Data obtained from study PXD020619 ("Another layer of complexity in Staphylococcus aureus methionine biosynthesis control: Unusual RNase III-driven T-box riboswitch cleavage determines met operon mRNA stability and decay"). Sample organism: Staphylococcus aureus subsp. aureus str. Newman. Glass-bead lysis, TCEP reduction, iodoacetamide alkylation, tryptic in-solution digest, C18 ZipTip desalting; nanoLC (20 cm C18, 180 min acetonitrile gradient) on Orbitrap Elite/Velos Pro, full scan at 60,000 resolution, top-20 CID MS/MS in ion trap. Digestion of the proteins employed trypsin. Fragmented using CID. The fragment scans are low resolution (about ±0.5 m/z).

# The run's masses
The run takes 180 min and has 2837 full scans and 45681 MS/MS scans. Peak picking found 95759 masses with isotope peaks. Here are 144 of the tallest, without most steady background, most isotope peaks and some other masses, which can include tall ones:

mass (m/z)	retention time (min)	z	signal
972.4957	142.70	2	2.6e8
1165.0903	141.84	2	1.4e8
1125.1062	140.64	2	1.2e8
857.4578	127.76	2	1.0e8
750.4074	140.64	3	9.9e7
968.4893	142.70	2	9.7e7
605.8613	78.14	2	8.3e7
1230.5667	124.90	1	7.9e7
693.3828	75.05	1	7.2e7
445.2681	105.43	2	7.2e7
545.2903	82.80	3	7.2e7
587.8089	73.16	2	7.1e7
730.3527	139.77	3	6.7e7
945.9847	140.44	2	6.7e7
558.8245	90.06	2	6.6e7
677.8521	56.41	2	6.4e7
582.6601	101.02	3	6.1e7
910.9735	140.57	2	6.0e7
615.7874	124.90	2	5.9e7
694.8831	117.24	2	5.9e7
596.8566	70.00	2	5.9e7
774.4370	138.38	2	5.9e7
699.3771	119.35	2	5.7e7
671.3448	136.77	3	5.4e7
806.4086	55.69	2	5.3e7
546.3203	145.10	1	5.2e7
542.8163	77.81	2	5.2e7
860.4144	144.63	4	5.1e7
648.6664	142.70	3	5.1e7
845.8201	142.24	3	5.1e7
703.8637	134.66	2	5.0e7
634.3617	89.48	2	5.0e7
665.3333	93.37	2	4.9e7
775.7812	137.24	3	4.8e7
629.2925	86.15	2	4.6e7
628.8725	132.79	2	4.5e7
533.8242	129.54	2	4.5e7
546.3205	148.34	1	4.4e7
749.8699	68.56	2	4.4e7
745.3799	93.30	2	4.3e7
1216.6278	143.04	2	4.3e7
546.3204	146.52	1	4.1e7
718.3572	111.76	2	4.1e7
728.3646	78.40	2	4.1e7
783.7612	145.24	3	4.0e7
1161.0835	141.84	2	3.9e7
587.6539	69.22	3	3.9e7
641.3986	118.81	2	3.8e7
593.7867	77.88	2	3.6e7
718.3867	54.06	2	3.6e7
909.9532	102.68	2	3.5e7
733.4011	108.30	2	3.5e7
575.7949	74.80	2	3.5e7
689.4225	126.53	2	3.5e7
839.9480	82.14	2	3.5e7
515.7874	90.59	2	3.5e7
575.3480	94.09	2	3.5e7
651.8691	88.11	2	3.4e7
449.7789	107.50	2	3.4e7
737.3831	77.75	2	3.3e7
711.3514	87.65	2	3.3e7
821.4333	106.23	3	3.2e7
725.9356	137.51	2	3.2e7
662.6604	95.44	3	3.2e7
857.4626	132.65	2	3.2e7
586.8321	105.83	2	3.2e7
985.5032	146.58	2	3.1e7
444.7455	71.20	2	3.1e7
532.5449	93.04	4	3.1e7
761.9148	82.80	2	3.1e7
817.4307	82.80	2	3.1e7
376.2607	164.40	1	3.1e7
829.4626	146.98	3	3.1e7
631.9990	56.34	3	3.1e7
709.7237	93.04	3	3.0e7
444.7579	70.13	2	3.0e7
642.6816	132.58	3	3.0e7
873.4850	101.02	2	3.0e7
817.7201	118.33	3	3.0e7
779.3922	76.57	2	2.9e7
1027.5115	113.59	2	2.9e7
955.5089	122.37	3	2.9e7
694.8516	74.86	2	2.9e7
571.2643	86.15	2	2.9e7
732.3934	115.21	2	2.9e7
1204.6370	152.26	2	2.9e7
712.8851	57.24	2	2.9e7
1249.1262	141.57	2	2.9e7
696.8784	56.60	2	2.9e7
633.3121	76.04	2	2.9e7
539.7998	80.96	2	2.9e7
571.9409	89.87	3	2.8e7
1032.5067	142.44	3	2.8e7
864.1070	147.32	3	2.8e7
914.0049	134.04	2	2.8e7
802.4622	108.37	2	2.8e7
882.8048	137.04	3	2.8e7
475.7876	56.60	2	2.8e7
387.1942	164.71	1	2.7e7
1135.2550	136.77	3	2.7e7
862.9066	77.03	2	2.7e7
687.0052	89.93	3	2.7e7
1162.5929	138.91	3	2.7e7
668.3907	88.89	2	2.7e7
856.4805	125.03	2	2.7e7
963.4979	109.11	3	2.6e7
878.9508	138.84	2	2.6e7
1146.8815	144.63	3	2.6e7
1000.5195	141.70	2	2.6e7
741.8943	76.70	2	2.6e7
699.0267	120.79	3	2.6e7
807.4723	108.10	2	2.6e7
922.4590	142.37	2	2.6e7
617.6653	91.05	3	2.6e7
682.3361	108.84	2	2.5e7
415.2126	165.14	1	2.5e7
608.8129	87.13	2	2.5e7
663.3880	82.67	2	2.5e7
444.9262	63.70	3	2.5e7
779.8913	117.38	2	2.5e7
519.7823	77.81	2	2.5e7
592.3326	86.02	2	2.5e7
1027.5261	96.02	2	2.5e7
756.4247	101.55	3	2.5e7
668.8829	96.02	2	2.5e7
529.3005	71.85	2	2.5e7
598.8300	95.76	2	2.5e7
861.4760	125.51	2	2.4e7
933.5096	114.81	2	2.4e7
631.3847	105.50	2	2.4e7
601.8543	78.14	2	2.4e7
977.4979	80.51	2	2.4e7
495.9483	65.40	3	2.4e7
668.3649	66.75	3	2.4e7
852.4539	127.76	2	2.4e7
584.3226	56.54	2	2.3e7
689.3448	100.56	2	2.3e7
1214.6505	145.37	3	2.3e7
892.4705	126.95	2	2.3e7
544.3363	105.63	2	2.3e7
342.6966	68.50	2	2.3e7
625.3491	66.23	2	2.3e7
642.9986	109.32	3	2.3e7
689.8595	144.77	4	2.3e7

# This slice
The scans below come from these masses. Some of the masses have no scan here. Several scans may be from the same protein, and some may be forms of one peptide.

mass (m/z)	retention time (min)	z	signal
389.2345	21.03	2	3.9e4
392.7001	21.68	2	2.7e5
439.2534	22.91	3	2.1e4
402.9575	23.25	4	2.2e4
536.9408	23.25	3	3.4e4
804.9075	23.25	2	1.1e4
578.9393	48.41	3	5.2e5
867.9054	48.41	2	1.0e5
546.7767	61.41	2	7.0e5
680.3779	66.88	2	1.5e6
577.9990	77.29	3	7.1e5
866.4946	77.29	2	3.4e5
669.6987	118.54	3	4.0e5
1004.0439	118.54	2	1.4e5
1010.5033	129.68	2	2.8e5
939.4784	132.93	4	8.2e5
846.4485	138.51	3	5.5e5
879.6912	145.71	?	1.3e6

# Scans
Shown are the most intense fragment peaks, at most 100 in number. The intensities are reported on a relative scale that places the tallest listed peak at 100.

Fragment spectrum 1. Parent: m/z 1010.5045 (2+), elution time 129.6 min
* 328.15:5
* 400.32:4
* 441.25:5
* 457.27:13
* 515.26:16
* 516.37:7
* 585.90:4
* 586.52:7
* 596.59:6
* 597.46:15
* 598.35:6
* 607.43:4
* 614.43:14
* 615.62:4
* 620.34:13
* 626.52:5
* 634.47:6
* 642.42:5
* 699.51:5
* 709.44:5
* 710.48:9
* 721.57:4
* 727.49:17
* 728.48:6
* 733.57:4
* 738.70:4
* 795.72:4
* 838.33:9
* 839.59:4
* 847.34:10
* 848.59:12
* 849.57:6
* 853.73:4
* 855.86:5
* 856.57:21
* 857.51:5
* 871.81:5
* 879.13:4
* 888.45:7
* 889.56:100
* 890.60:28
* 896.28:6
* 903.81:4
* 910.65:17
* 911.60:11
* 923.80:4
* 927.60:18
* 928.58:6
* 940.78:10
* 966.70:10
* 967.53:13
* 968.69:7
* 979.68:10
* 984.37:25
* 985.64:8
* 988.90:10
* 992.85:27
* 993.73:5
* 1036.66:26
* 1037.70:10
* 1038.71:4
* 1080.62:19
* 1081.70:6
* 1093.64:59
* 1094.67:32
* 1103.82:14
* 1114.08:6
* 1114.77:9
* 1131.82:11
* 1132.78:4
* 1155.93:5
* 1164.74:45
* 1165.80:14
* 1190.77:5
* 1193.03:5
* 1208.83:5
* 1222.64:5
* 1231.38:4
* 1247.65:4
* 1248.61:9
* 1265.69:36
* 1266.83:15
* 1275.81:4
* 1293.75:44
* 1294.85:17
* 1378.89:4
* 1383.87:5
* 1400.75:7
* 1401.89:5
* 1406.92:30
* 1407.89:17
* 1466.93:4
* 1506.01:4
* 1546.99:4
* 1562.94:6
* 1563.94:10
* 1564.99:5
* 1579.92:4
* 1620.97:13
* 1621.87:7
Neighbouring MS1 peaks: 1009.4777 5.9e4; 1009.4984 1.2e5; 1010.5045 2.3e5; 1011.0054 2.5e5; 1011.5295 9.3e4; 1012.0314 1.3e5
Peaks accounted for: 1265.69 [y11], 1080.62 [y9], 727.49 [a7], 1266.83 [y11 isotope], 614.43 [a6], 620.34 [y5], 1620.97 [b15], 457.27 [y4], 848.59 [y7], 979.68 [y8], 1563.94 [b14], 1248.61 [y11-NH3], 1621.87 [b15 isotope], 1400.75 [b13], 1081.70 [y9 isotope], 849.57 [y7 isotope], 1564.99 [b14 isotope], 441.25 [b4], 642.42 [b6], 328.15 [b3], 1401.89 [b13 isotope], 400.32 [y3], 1247.65 [y11-H2O]
Proposed sequence: DIVINSIGQTMDLYGTNR[+10.0083]
Chance of being right: 99%
Source protein: HTH-type transcriptional regulator (NWMN_2511, A0A0H3KAS2)

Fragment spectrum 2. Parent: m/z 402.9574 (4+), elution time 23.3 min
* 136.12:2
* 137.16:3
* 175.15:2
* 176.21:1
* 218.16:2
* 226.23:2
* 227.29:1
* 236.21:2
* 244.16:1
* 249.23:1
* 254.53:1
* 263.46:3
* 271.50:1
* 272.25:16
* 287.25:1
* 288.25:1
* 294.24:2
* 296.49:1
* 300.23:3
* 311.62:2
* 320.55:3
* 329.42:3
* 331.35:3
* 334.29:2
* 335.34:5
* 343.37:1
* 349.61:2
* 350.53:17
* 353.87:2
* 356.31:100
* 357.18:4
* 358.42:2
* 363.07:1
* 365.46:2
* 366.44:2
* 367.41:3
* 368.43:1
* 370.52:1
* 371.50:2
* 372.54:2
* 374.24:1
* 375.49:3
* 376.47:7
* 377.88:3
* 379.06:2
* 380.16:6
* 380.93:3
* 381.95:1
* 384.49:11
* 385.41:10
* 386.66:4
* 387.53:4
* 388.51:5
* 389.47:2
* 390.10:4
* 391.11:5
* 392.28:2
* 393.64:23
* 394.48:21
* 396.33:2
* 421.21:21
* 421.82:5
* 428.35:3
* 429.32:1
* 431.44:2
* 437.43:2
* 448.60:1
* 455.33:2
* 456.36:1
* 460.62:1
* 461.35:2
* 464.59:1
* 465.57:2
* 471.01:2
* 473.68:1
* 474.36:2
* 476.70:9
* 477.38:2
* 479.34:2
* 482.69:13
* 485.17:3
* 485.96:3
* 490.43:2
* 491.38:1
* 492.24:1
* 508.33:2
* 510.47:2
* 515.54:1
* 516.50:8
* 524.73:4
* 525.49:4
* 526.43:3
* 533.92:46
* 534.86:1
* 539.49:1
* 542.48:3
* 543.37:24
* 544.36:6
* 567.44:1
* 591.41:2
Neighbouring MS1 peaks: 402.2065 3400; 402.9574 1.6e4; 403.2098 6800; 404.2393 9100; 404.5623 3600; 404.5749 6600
Peaks accounted for: 356.31 [y9+++], 533.92 [y9++], 543.37 [b4], 421.21 [y7++], 272.25 [b4++ or a2], 482.69 [y12+++], 384.49 [b6++], 544.36 [b4 isotope], 300.23 [b2]
Proposed sequence: YK[+8.0142]QDPQSYK[+8.0142]DNAK[+8.0142]
Chance of being right: 99%
Source protein: Uncharacterized protein (NWMN_1645, A0A0H3K8U0)

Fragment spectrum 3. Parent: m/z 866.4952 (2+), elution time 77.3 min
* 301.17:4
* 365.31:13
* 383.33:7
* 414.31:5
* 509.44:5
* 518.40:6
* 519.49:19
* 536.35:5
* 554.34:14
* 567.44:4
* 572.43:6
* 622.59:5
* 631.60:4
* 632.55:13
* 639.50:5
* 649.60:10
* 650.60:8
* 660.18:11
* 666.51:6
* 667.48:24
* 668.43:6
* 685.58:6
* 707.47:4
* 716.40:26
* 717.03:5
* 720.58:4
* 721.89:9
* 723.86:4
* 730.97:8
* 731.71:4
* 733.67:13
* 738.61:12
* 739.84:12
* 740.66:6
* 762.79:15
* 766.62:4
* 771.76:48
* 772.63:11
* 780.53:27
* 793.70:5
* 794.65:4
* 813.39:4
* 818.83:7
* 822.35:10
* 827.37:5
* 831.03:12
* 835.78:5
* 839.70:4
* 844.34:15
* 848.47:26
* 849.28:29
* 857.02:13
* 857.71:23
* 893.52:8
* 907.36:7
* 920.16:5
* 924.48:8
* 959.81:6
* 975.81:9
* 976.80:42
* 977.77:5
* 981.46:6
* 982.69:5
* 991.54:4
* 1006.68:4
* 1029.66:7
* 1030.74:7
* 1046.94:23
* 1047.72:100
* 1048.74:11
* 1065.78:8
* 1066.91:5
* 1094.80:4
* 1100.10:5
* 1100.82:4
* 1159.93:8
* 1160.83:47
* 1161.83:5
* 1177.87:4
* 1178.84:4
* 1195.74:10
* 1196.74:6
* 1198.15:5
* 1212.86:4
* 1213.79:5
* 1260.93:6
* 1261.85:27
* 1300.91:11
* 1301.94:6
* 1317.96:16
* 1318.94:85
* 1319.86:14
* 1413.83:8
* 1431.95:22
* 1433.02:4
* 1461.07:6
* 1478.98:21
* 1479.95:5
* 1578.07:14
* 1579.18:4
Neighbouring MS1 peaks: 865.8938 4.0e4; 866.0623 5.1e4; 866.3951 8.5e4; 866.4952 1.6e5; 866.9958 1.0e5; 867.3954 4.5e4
Peaks accounted for: 1047.72 [y9], 1318.94 [y12], 771.76 [y14-H2O++], 1160.83 [y10], 976.80 [y8], 780.53 [y14++ or b15-H2O++], 1261.85 [y11], 667.48 [b7-H2O], 857.71 [prec-H2O++], 1431.95 [y13], 1478.98 [b14], 519.49 [y4], 1319.86 [y12 isotope], 1578.07 [b15], 554.34 [b6-H2O], 632.55 [y5], 365.31 [y3-H2O], 733.67 [y6], 738.61 [b8-H2O], 831.03 [y15++], 660.18 [y12++], 1048.74 [y9 isotope], 1300.91 [y12-H2O], 1195.74 [b12-H2O], 1030.74 [y9-NH3], 383.33 [y3], 1029.66 [y9-H2O], 685.58 [b7], 572.43 [b6], 1161.83 [y10 isotope], 414.31 [b4], 977.77 [y8 isotope], 1479.95 [b14 isotope], 1213.79 [b12], 1100.82 [b11], 301.17 [b3], 631.60 [y11++], 1579.18 [b15 isotope], 1433.02 [y13 isotope]
Proposed sequence: ATQLGTIANETIK[+8.0142]EVK[+8.0142]
Chance of being right: 99%
Source protein: Uncharacterized protein (NWMN_1645, A0A0H3K8U0)

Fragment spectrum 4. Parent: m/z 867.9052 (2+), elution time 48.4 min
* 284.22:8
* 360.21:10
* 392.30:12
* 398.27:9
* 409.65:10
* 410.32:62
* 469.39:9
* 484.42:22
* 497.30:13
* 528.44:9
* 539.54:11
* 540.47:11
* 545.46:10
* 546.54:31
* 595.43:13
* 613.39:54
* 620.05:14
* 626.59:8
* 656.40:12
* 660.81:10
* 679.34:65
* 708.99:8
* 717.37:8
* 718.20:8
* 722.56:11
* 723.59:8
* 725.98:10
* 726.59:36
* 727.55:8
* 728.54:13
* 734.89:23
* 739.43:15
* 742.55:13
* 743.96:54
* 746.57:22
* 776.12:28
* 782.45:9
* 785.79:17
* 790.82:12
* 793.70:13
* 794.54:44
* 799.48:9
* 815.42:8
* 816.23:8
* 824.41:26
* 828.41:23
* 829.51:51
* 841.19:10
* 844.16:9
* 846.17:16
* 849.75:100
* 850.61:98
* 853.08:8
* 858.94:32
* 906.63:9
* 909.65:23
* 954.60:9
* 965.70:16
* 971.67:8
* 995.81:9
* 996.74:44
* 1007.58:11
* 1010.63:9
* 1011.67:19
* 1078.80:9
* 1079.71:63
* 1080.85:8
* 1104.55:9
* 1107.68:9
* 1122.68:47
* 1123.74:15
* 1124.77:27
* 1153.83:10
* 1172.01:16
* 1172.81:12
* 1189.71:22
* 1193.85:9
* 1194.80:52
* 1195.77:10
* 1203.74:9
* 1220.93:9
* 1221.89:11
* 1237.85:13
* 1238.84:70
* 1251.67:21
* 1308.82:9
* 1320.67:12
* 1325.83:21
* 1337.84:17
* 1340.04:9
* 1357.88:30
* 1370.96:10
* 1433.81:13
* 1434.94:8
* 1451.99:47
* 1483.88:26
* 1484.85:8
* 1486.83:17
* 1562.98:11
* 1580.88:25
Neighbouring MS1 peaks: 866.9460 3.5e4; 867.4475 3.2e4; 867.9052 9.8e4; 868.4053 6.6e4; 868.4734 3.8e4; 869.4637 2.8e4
Peaks accounted for: 679.34 [y11++], 1079.71 [y9], 613.39 [y5], 743.96 [y12++], 1194.80 [y10], 829.51 [y7], 1451.99 [b12], 1122.68 [b9], 794.54 [y13++], 726.59 [b12++], 858.94 [prec-H2O++], 1357.88 [y11], 1580.88 [b13], 484.42 [y4], 1251.67 [b10], 1486.83 [y12], 965.70 [y8], 1123.74 [b9 isotope], 742.55 [a6], 728.54 [y6], 1433.81 [b12-H2O], 1320.67 [b11-H2O], 656.40 [b5], 1007.58 [b8], 360.21 [b3-H2O], 1195.77 [y10 isotope], 906.63 [b7], 1104.55 [b9-H2O], 284.22 [y2], 1434.94 [b12-H2O isotope], 1080.85 [y9 isotope], 626.59 [b10++]
Proposed sequence: FTEYDNK[+8.0142]TDESIEK[+8.0142]
Chance of being right: 99%
Source protein: Uncharacterized protein (NWMN_1645, A0A0H3K8U0)

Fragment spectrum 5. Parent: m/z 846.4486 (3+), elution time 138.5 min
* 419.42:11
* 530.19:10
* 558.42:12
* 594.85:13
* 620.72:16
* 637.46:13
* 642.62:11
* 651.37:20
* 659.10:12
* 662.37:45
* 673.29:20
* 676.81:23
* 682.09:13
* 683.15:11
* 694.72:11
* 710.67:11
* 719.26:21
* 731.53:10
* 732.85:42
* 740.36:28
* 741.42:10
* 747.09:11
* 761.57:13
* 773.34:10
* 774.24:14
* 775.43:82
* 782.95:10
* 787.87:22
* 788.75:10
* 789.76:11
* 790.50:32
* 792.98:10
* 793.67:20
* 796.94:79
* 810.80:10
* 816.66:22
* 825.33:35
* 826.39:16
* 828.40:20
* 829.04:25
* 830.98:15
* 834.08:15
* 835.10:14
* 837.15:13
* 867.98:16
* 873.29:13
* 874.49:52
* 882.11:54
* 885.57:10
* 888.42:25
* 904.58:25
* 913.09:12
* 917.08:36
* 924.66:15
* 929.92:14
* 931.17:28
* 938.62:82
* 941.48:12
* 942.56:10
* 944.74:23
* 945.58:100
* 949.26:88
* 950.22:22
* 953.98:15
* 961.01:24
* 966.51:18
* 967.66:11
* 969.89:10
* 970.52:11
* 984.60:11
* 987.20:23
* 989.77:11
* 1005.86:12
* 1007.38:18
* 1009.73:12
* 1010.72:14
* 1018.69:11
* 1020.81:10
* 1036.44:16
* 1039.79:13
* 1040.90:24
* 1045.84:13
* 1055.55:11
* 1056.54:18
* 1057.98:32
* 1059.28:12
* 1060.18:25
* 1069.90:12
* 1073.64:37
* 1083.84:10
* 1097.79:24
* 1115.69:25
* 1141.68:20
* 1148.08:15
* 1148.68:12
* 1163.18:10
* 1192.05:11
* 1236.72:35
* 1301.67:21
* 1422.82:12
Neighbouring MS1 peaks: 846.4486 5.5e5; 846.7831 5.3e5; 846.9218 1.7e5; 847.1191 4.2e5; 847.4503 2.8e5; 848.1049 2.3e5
Peaks accounted for: 945.58 [y8], 938.62 [b16++], 775.43 [y6], 796.94 [b13++], 882.11 [b15++], 874.49 [y14++], 662.37 [y5], 732.85 [b12++], 1073.64 [y9], 1236.72 [y10], 825.33 [b14++], 790.50 [b7], 931.17 [y15++], 1115.69 [b10 or y18++], 1060.18 [b18++], 1301.67 [b11], 1141.68 [b19++], 651.37 [b11++], 558.42 [b10++], 1059.28 [y17++], 1422.82 [y11], 419.42 [y3], 984.60 [b9-H2O]
Proposed sequence: GHLLQQLPDIWYQGIIDQYTK[+8.0142]
Chance of being right: 99%
Source protein: Bifunctional ligase/repressor BirA (birA, A0A0H3KCT0)

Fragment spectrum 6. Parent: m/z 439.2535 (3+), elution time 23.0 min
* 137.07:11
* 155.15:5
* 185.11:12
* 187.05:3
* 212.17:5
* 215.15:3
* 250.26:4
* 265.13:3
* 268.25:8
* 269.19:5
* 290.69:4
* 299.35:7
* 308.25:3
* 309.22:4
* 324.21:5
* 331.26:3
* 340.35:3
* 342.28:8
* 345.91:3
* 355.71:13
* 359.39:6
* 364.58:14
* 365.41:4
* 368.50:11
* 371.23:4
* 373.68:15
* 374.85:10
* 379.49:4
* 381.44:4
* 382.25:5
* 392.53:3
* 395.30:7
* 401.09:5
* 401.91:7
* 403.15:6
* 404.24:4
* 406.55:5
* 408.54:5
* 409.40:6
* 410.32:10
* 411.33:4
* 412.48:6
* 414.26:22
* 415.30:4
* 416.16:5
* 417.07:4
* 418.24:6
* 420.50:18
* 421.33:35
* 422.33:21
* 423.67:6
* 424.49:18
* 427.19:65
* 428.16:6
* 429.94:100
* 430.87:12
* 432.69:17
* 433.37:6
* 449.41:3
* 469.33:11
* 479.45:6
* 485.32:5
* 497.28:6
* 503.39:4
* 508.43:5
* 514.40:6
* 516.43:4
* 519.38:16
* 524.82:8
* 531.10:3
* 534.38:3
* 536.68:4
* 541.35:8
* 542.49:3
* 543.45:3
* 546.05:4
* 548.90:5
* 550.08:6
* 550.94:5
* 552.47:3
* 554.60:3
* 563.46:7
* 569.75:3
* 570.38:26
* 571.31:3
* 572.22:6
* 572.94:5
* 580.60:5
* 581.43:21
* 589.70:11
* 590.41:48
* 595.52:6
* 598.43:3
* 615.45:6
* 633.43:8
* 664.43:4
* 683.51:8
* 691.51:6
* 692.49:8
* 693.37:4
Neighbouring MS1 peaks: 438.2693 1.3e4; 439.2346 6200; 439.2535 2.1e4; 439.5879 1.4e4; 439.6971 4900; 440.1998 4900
Peaks accounted for: 590.41 [y10++], 570.38 [y5], 581.43 [b10++ or y10-H2O++], 424.49 [b7++], 373.68 [b6++], 137.07 [y1-H2O], 469.33 [y4], 410.32 [y7++], 524.82 [y9++], 683.51 [y6], 342.28 [y6++], 268.25 [b2], 633.43 [b5], 497.28 [b4], 155.15 [y1], 571.31 [y5 isotope]
Proposed sequence: K[+8.0142]MNDK[+8.0142]LTSVQK[+8.0142]
Chance of being right: 99%
Source protein: Uncharacterized protein (NWMN_1450, A0A0H3K8C7)

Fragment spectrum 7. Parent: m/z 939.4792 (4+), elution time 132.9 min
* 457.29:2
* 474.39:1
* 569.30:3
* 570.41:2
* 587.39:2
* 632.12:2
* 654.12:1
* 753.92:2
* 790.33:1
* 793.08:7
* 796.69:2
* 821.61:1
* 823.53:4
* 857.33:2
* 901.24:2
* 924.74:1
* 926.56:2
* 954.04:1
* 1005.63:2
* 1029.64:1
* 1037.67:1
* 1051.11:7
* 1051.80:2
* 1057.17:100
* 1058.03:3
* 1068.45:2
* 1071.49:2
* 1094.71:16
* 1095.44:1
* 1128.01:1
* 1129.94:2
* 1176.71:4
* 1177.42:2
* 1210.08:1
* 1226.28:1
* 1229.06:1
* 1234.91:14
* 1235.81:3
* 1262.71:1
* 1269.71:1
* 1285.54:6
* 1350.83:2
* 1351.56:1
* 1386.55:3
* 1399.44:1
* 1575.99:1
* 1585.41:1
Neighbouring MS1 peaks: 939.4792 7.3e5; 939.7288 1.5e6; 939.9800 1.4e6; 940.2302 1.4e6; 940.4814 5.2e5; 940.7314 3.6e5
Peaks accounted for: 1057.17 [y29+++], 1234.91 [y22++], 1285.54 [y23++], 823.53 [y22+++], 1176.71 [y32+++], 569.30 [b5-H2O], 1386.55 [y25++], 587.39 [b5], 857.33 [y23+++], 1350.83 [y24++], 570.41 [b5-H2O isotope]
Proposed sequence: QVFVIPGNEAMTPIAEVHTEISEPDHQAILDFAK[+8.0142]
Chance of being right: 98%
Source protein: a variant or close relative of Phosphoribosylamine--glycine ligase (purD, P65895)

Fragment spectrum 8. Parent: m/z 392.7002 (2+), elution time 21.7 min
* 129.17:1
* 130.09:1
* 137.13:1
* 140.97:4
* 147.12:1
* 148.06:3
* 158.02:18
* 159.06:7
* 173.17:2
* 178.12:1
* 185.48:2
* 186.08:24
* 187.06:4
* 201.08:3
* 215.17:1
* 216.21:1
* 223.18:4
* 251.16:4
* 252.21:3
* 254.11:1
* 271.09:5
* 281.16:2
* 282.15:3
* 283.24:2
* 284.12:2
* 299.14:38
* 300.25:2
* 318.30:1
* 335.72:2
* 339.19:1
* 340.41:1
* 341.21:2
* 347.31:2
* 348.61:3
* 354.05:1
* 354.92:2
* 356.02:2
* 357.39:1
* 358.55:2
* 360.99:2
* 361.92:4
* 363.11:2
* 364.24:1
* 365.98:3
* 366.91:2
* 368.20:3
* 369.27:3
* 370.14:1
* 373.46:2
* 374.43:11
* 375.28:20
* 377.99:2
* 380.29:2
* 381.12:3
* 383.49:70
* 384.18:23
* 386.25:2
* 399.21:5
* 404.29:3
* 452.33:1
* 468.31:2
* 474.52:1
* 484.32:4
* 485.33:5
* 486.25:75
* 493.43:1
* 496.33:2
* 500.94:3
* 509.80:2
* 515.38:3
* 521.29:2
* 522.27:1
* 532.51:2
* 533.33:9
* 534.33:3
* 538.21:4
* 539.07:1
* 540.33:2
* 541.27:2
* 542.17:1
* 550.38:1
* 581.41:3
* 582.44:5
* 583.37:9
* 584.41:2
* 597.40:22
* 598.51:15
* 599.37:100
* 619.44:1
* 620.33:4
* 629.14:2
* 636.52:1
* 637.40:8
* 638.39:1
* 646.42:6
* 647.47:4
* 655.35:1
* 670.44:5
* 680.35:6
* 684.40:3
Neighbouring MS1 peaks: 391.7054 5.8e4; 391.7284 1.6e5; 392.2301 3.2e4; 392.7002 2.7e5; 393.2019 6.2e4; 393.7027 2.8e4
Peaks accounted for: 599.37 [y5], 486.25 [y4], 383.49 [prec-H2O++], 299.14 [b3], 186.08 [b2], 158.02 [a2], 637.40 [b6], 399.21 [y3], 670.44 [y6], 484.32 [b5-NH3], 620.33 [b6-NH3], 148.06 [y1], 581.41 [y5-H2O], 282.15 [b3-NH3], 369.27 [b4-NH3], 368.20 [b4-H2O], 638.39 [b6 isotope]
Proposed sequence: NALSDK[+8.0142]E
Chance of being right: 99%
Source protein: Uncharacterized protein (NWMN_1645, A0A0H3K8U0)

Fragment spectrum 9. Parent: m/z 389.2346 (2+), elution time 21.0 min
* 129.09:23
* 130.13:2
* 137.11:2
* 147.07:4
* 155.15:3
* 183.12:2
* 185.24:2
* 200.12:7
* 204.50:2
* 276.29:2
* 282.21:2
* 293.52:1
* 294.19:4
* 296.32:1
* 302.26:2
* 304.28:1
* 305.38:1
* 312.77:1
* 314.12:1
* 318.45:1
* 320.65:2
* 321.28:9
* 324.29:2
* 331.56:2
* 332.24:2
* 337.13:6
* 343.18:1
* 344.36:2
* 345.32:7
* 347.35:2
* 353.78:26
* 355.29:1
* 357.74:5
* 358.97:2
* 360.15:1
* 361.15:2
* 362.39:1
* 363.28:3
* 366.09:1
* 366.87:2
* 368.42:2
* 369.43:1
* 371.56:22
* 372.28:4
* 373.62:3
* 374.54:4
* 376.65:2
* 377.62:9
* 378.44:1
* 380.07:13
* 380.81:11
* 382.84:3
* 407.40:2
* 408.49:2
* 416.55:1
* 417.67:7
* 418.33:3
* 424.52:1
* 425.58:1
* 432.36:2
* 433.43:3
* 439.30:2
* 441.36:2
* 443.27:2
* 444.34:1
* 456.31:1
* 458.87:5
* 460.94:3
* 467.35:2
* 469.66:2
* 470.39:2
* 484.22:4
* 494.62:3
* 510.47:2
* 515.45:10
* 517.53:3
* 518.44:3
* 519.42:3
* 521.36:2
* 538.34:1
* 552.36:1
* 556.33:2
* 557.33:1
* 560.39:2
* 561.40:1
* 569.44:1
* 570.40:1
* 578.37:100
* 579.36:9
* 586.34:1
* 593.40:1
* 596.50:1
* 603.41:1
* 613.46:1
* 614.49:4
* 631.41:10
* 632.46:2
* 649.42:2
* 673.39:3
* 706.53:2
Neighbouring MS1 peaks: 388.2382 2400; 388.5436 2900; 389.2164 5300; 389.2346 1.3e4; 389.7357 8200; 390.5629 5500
Peaks accounted for: 578.37 [y5], 353.78 [y6++], 129.09 [y1-H2O], 380.07 [prec-H2O++], 631.41 [b6], 579.36 [y5 isotope], 200.12 [b2], 294.19 [y2], 147.07 [y1], 484.22 [b5], 521.36 [y4], 706.53 [y6], 183.12 [b2-NH3], 632.46 [b6 isotope]
Proposed sequence: AKGNLFK
Chance of being right: 99%
Source protein: Uncharacterized protein (NWMN_1645, A0A0H3K8U0)

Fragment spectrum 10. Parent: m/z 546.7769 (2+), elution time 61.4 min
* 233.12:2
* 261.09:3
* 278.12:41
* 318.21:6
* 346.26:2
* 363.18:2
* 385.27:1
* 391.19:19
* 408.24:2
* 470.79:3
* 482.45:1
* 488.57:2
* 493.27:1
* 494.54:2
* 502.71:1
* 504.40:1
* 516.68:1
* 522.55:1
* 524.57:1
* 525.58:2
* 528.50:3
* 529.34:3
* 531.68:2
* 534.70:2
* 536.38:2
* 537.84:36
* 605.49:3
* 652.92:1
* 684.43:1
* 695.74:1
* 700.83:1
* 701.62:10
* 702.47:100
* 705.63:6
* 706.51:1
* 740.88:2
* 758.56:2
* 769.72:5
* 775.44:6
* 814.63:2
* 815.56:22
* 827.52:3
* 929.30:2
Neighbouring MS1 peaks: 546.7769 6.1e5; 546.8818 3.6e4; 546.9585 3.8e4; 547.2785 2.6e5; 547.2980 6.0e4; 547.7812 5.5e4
Peaks accounted for: 702.47 [y6], 278.12 [b2], 537.84 [prec-H2O++], 815.56 [y7], 391.19 [b3], 318.21 [y2], 775.44 [b7], 261.09 [b2-NH3], 605.49 [y5], 408.24 [y7++]
Proposed sequence: YNIPTADYK[+8.0142]
Chance of being right: 99%
Source protein: Phosphoribosylamine--glycine ligase (purD, P65895)

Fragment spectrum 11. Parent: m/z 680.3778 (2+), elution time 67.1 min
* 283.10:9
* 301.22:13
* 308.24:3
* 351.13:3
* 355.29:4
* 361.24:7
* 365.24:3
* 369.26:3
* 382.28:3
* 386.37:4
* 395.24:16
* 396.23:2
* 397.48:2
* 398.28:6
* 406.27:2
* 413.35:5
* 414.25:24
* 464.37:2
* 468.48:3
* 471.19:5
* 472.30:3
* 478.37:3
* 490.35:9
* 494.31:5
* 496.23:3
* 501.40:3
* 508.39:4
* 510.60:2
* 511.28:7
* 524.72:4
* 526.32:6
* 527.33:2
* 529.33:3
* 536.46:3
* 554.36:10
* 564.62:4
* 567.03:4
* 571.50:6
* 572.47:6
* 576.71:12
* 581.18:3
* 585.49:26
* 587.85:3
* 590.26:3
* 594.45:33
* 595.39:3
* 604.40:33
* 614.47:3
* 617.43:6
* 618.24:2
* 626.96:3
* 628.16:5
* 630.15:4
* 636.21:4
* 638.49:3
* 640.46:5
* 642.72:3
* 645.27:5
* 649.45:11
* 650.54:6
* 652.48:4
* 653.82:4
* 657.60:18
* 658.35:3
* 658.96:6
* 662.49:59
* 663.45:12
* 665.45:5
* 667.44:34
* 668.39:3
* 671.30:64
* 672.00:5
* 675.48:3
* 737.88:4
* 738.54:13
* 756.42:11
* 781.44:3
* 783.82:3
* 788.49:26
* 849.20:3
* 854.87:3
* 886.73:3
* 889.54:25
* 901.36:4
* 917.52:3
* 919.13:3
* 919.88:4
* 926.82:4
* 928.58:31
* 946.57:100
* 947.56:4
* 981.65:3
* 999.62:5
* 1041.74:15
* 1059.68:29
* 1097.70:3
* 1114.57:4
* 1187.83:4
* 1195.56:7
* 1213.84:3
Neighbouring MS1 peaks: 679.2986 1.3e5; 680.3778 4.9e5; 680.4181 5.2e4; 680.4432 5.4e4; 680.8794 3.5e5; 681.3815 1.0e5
Compared with scan 3, the neutral mass is about 372.23 Da lighter. Shared peaks include that scan's b3, b4 and b6. Shifted by that mass: scan 3's y6 to 361.24 (y3 here), y8 to 604.40 (y5 here), y9 to 675.48 (y6 here), y10 to 788.49 (y7 here), y11 to 889.54 (y8 here).
Peaks accounted for: 946.57 [y9], 671.30 [prec-H2O++], 667.44 [b7-H2O], 604.40 [y5], 594.45 [y11++], 1059.68 [y10], 585.49 [y11-H2O++], 788.49 [y7], 889.54 [y8], 414.25 [b4], 301.22 [b3], 738.54 [b8-H2O], 756.42 [b8], 554.36 [b6-H2O], 490.35 [y4], 283.10 [b3-H2O], 361.24 [y3], 572.47 [b6], 999.62 [b10], 947.56 [y9 isotope], 675.48 [y6]
Proposed sequence: ATQLGTIANETIK
Chance of being right: 99%
Source protein: Uncharacterized protein (NWMN_1645, A0A0H3K8U0)

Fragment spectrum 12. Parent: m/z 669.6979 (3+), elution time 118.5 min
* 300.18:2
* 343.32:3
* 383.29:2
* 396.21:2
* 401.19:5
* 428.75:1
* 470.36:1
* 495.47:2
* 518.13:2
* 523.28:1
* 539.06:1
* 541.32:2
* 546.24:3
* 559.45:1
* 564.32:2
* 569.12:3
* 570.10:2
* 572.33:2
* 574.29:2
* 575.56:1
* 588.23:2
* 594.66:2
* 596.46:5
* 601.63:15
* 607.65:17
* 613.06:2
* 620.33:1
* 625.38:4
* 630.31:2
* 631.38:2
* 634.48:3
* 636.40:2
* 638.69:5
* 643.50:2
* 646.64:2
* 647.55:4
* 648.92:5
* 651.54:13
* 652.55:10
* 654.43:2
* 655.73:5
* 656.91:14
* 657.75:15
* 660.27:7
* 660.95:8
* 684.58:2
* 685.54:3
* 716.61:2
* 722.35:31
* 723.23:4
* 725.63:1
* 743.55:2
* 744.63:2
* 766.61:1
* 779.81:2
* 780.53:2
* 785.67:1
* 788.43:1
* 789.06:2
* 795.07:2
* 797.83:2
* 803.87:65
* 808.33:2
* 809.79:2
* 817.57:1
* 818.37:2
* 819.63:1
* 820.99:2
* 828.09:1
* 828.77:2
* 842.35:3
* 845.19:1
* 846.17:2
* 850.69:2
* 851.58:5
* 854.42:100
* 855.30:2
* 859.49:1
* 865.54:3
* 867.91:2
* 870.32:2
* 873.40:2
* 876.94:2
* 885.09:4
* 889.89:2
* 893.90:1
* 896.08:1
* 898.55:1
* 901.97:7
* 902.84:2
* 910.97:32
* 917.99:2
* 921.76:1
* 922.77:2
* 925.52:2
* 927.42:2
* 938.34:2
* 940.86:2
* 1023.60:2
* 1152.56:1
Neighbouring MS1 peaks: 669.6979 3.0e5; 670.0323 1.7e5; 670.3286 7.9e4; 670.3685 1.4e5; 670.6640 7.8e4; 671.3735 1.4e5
Peaks accounted for: 854.42 [y14++], 803.87 [y13++], 910.97 [y15++], 722.35 [y12++], 607.65 [y15+++], 601.63 [y10++], 657.75 [y11-NH3++], 656.91 [y11-H2O++], 401.19 [b4], 546.24 [b5-H2O], 685.54 [y6], 343.32 [y6++], 300.18 [b3], 564.32 [b5]
Proposed sequence: DALTYIENC[+57.0215]ELPVVVK[+8.0142]K[+8.0142]
Chance of being right: 99%
Source protein: Phosphoribosylamine--glycine ligase (purD, P65895)

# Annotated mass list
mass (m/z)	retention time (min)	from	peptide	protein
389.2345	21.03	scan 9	AKGNLFK	Uncharacterized protein (A0A0H3K8U0)
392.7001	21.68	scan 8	NALSDK[+8.0142]E	Uncharacterized protein (A0A0H3K8U0)
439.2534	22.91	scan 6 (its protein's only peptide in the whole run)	K[+8.0142]MNDK[+8.0142]LTSVQK[+8.0142]	Uncharacterized protein (A0A0H3K8C7) (rests on one peptide)
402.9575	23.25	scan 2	YK[+8.0142]QDPQSYK[+8.0142]DNAK[+8.0142]	Uncharacterized protein (A0A0H3K8U0)
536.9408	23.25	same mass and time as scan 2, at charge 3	YK[+8.0142]QDPQSYK[+8.0142]DNAK[+8.0142]	Uncharacterized protein (A0A0H3K8U0)
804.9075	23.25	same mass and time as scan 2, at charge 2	YK[+8.0142]QDPQSYK[+8.0142]DNAK[+8.0142]	Uncharacterized protein (A0A0H3K8U0)
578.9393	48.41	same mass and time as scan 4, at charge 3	FTEYDNK[+8.0142]TDESIEK[+8.0142]	Uncharacterized protein (A0A0H3K8U0)
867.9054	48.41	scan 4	FTEYDNK[+8.0142]TDESIEK[+8.0142]	Uncharacterized protein (A0A0H3K8U0)
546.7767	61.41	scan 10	YNIPTADYK[+8.0142]	purD
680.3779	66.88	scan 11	ATQLGTIANETIK	Uncharacterized protein (A0A0H3K8U0)
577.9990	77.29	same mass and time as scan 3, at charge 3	ATQLGTIANETIK[+8.0142]EVK[+8.0142]	Uncharacterized protein (A0A0H3K8U0)
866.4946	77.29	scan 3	ATQLGTIANETIK[+8.0142]EVK[+8.0142]	Uncharacterized protein (A0A0H3K8U0)
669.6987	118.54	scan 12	DALTYIENC[+57.0215]ELPVVVK[+8.0142]K[+8.0142]	purD
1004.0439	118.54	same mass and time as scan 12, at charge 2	DALTYIENC[+57.0215]ELPVVVK[+8.0142]K[+8.0142]	purD
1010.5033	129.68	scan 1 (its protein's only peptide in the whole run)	DIVINSIGQTMDLYGTNR[+10.0083]	HTH-type transcriptional regulator (A0A0H3KAS2) (rests on one peptide)
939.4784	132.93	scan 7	QVFVIPGNEAMTPIAEVHTEISEPDHQAILDFAK[+8.0142]	a variant or close relative of purD
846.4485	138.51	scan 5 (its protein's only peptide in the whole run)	GHLLQQLPDIWYQGIIDQYTK[+8.0142]	birA (rests on one peptide)
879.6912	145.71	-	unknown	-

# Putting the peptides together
- Scans 2, 3, 4, 8, 9 and 11: 6 peptides of Uncharacterized protein (NWMN_1645, A0A0H3K8U0). These scans cover residues 2-8, 38-50, 53-68, 93-106 and 134-140 of its 140 residues.
- Scans 7, 10 and 12: 3 peptides of Phosphoribosylamine--glycine ligase (purD, P65895) or of its close relatives.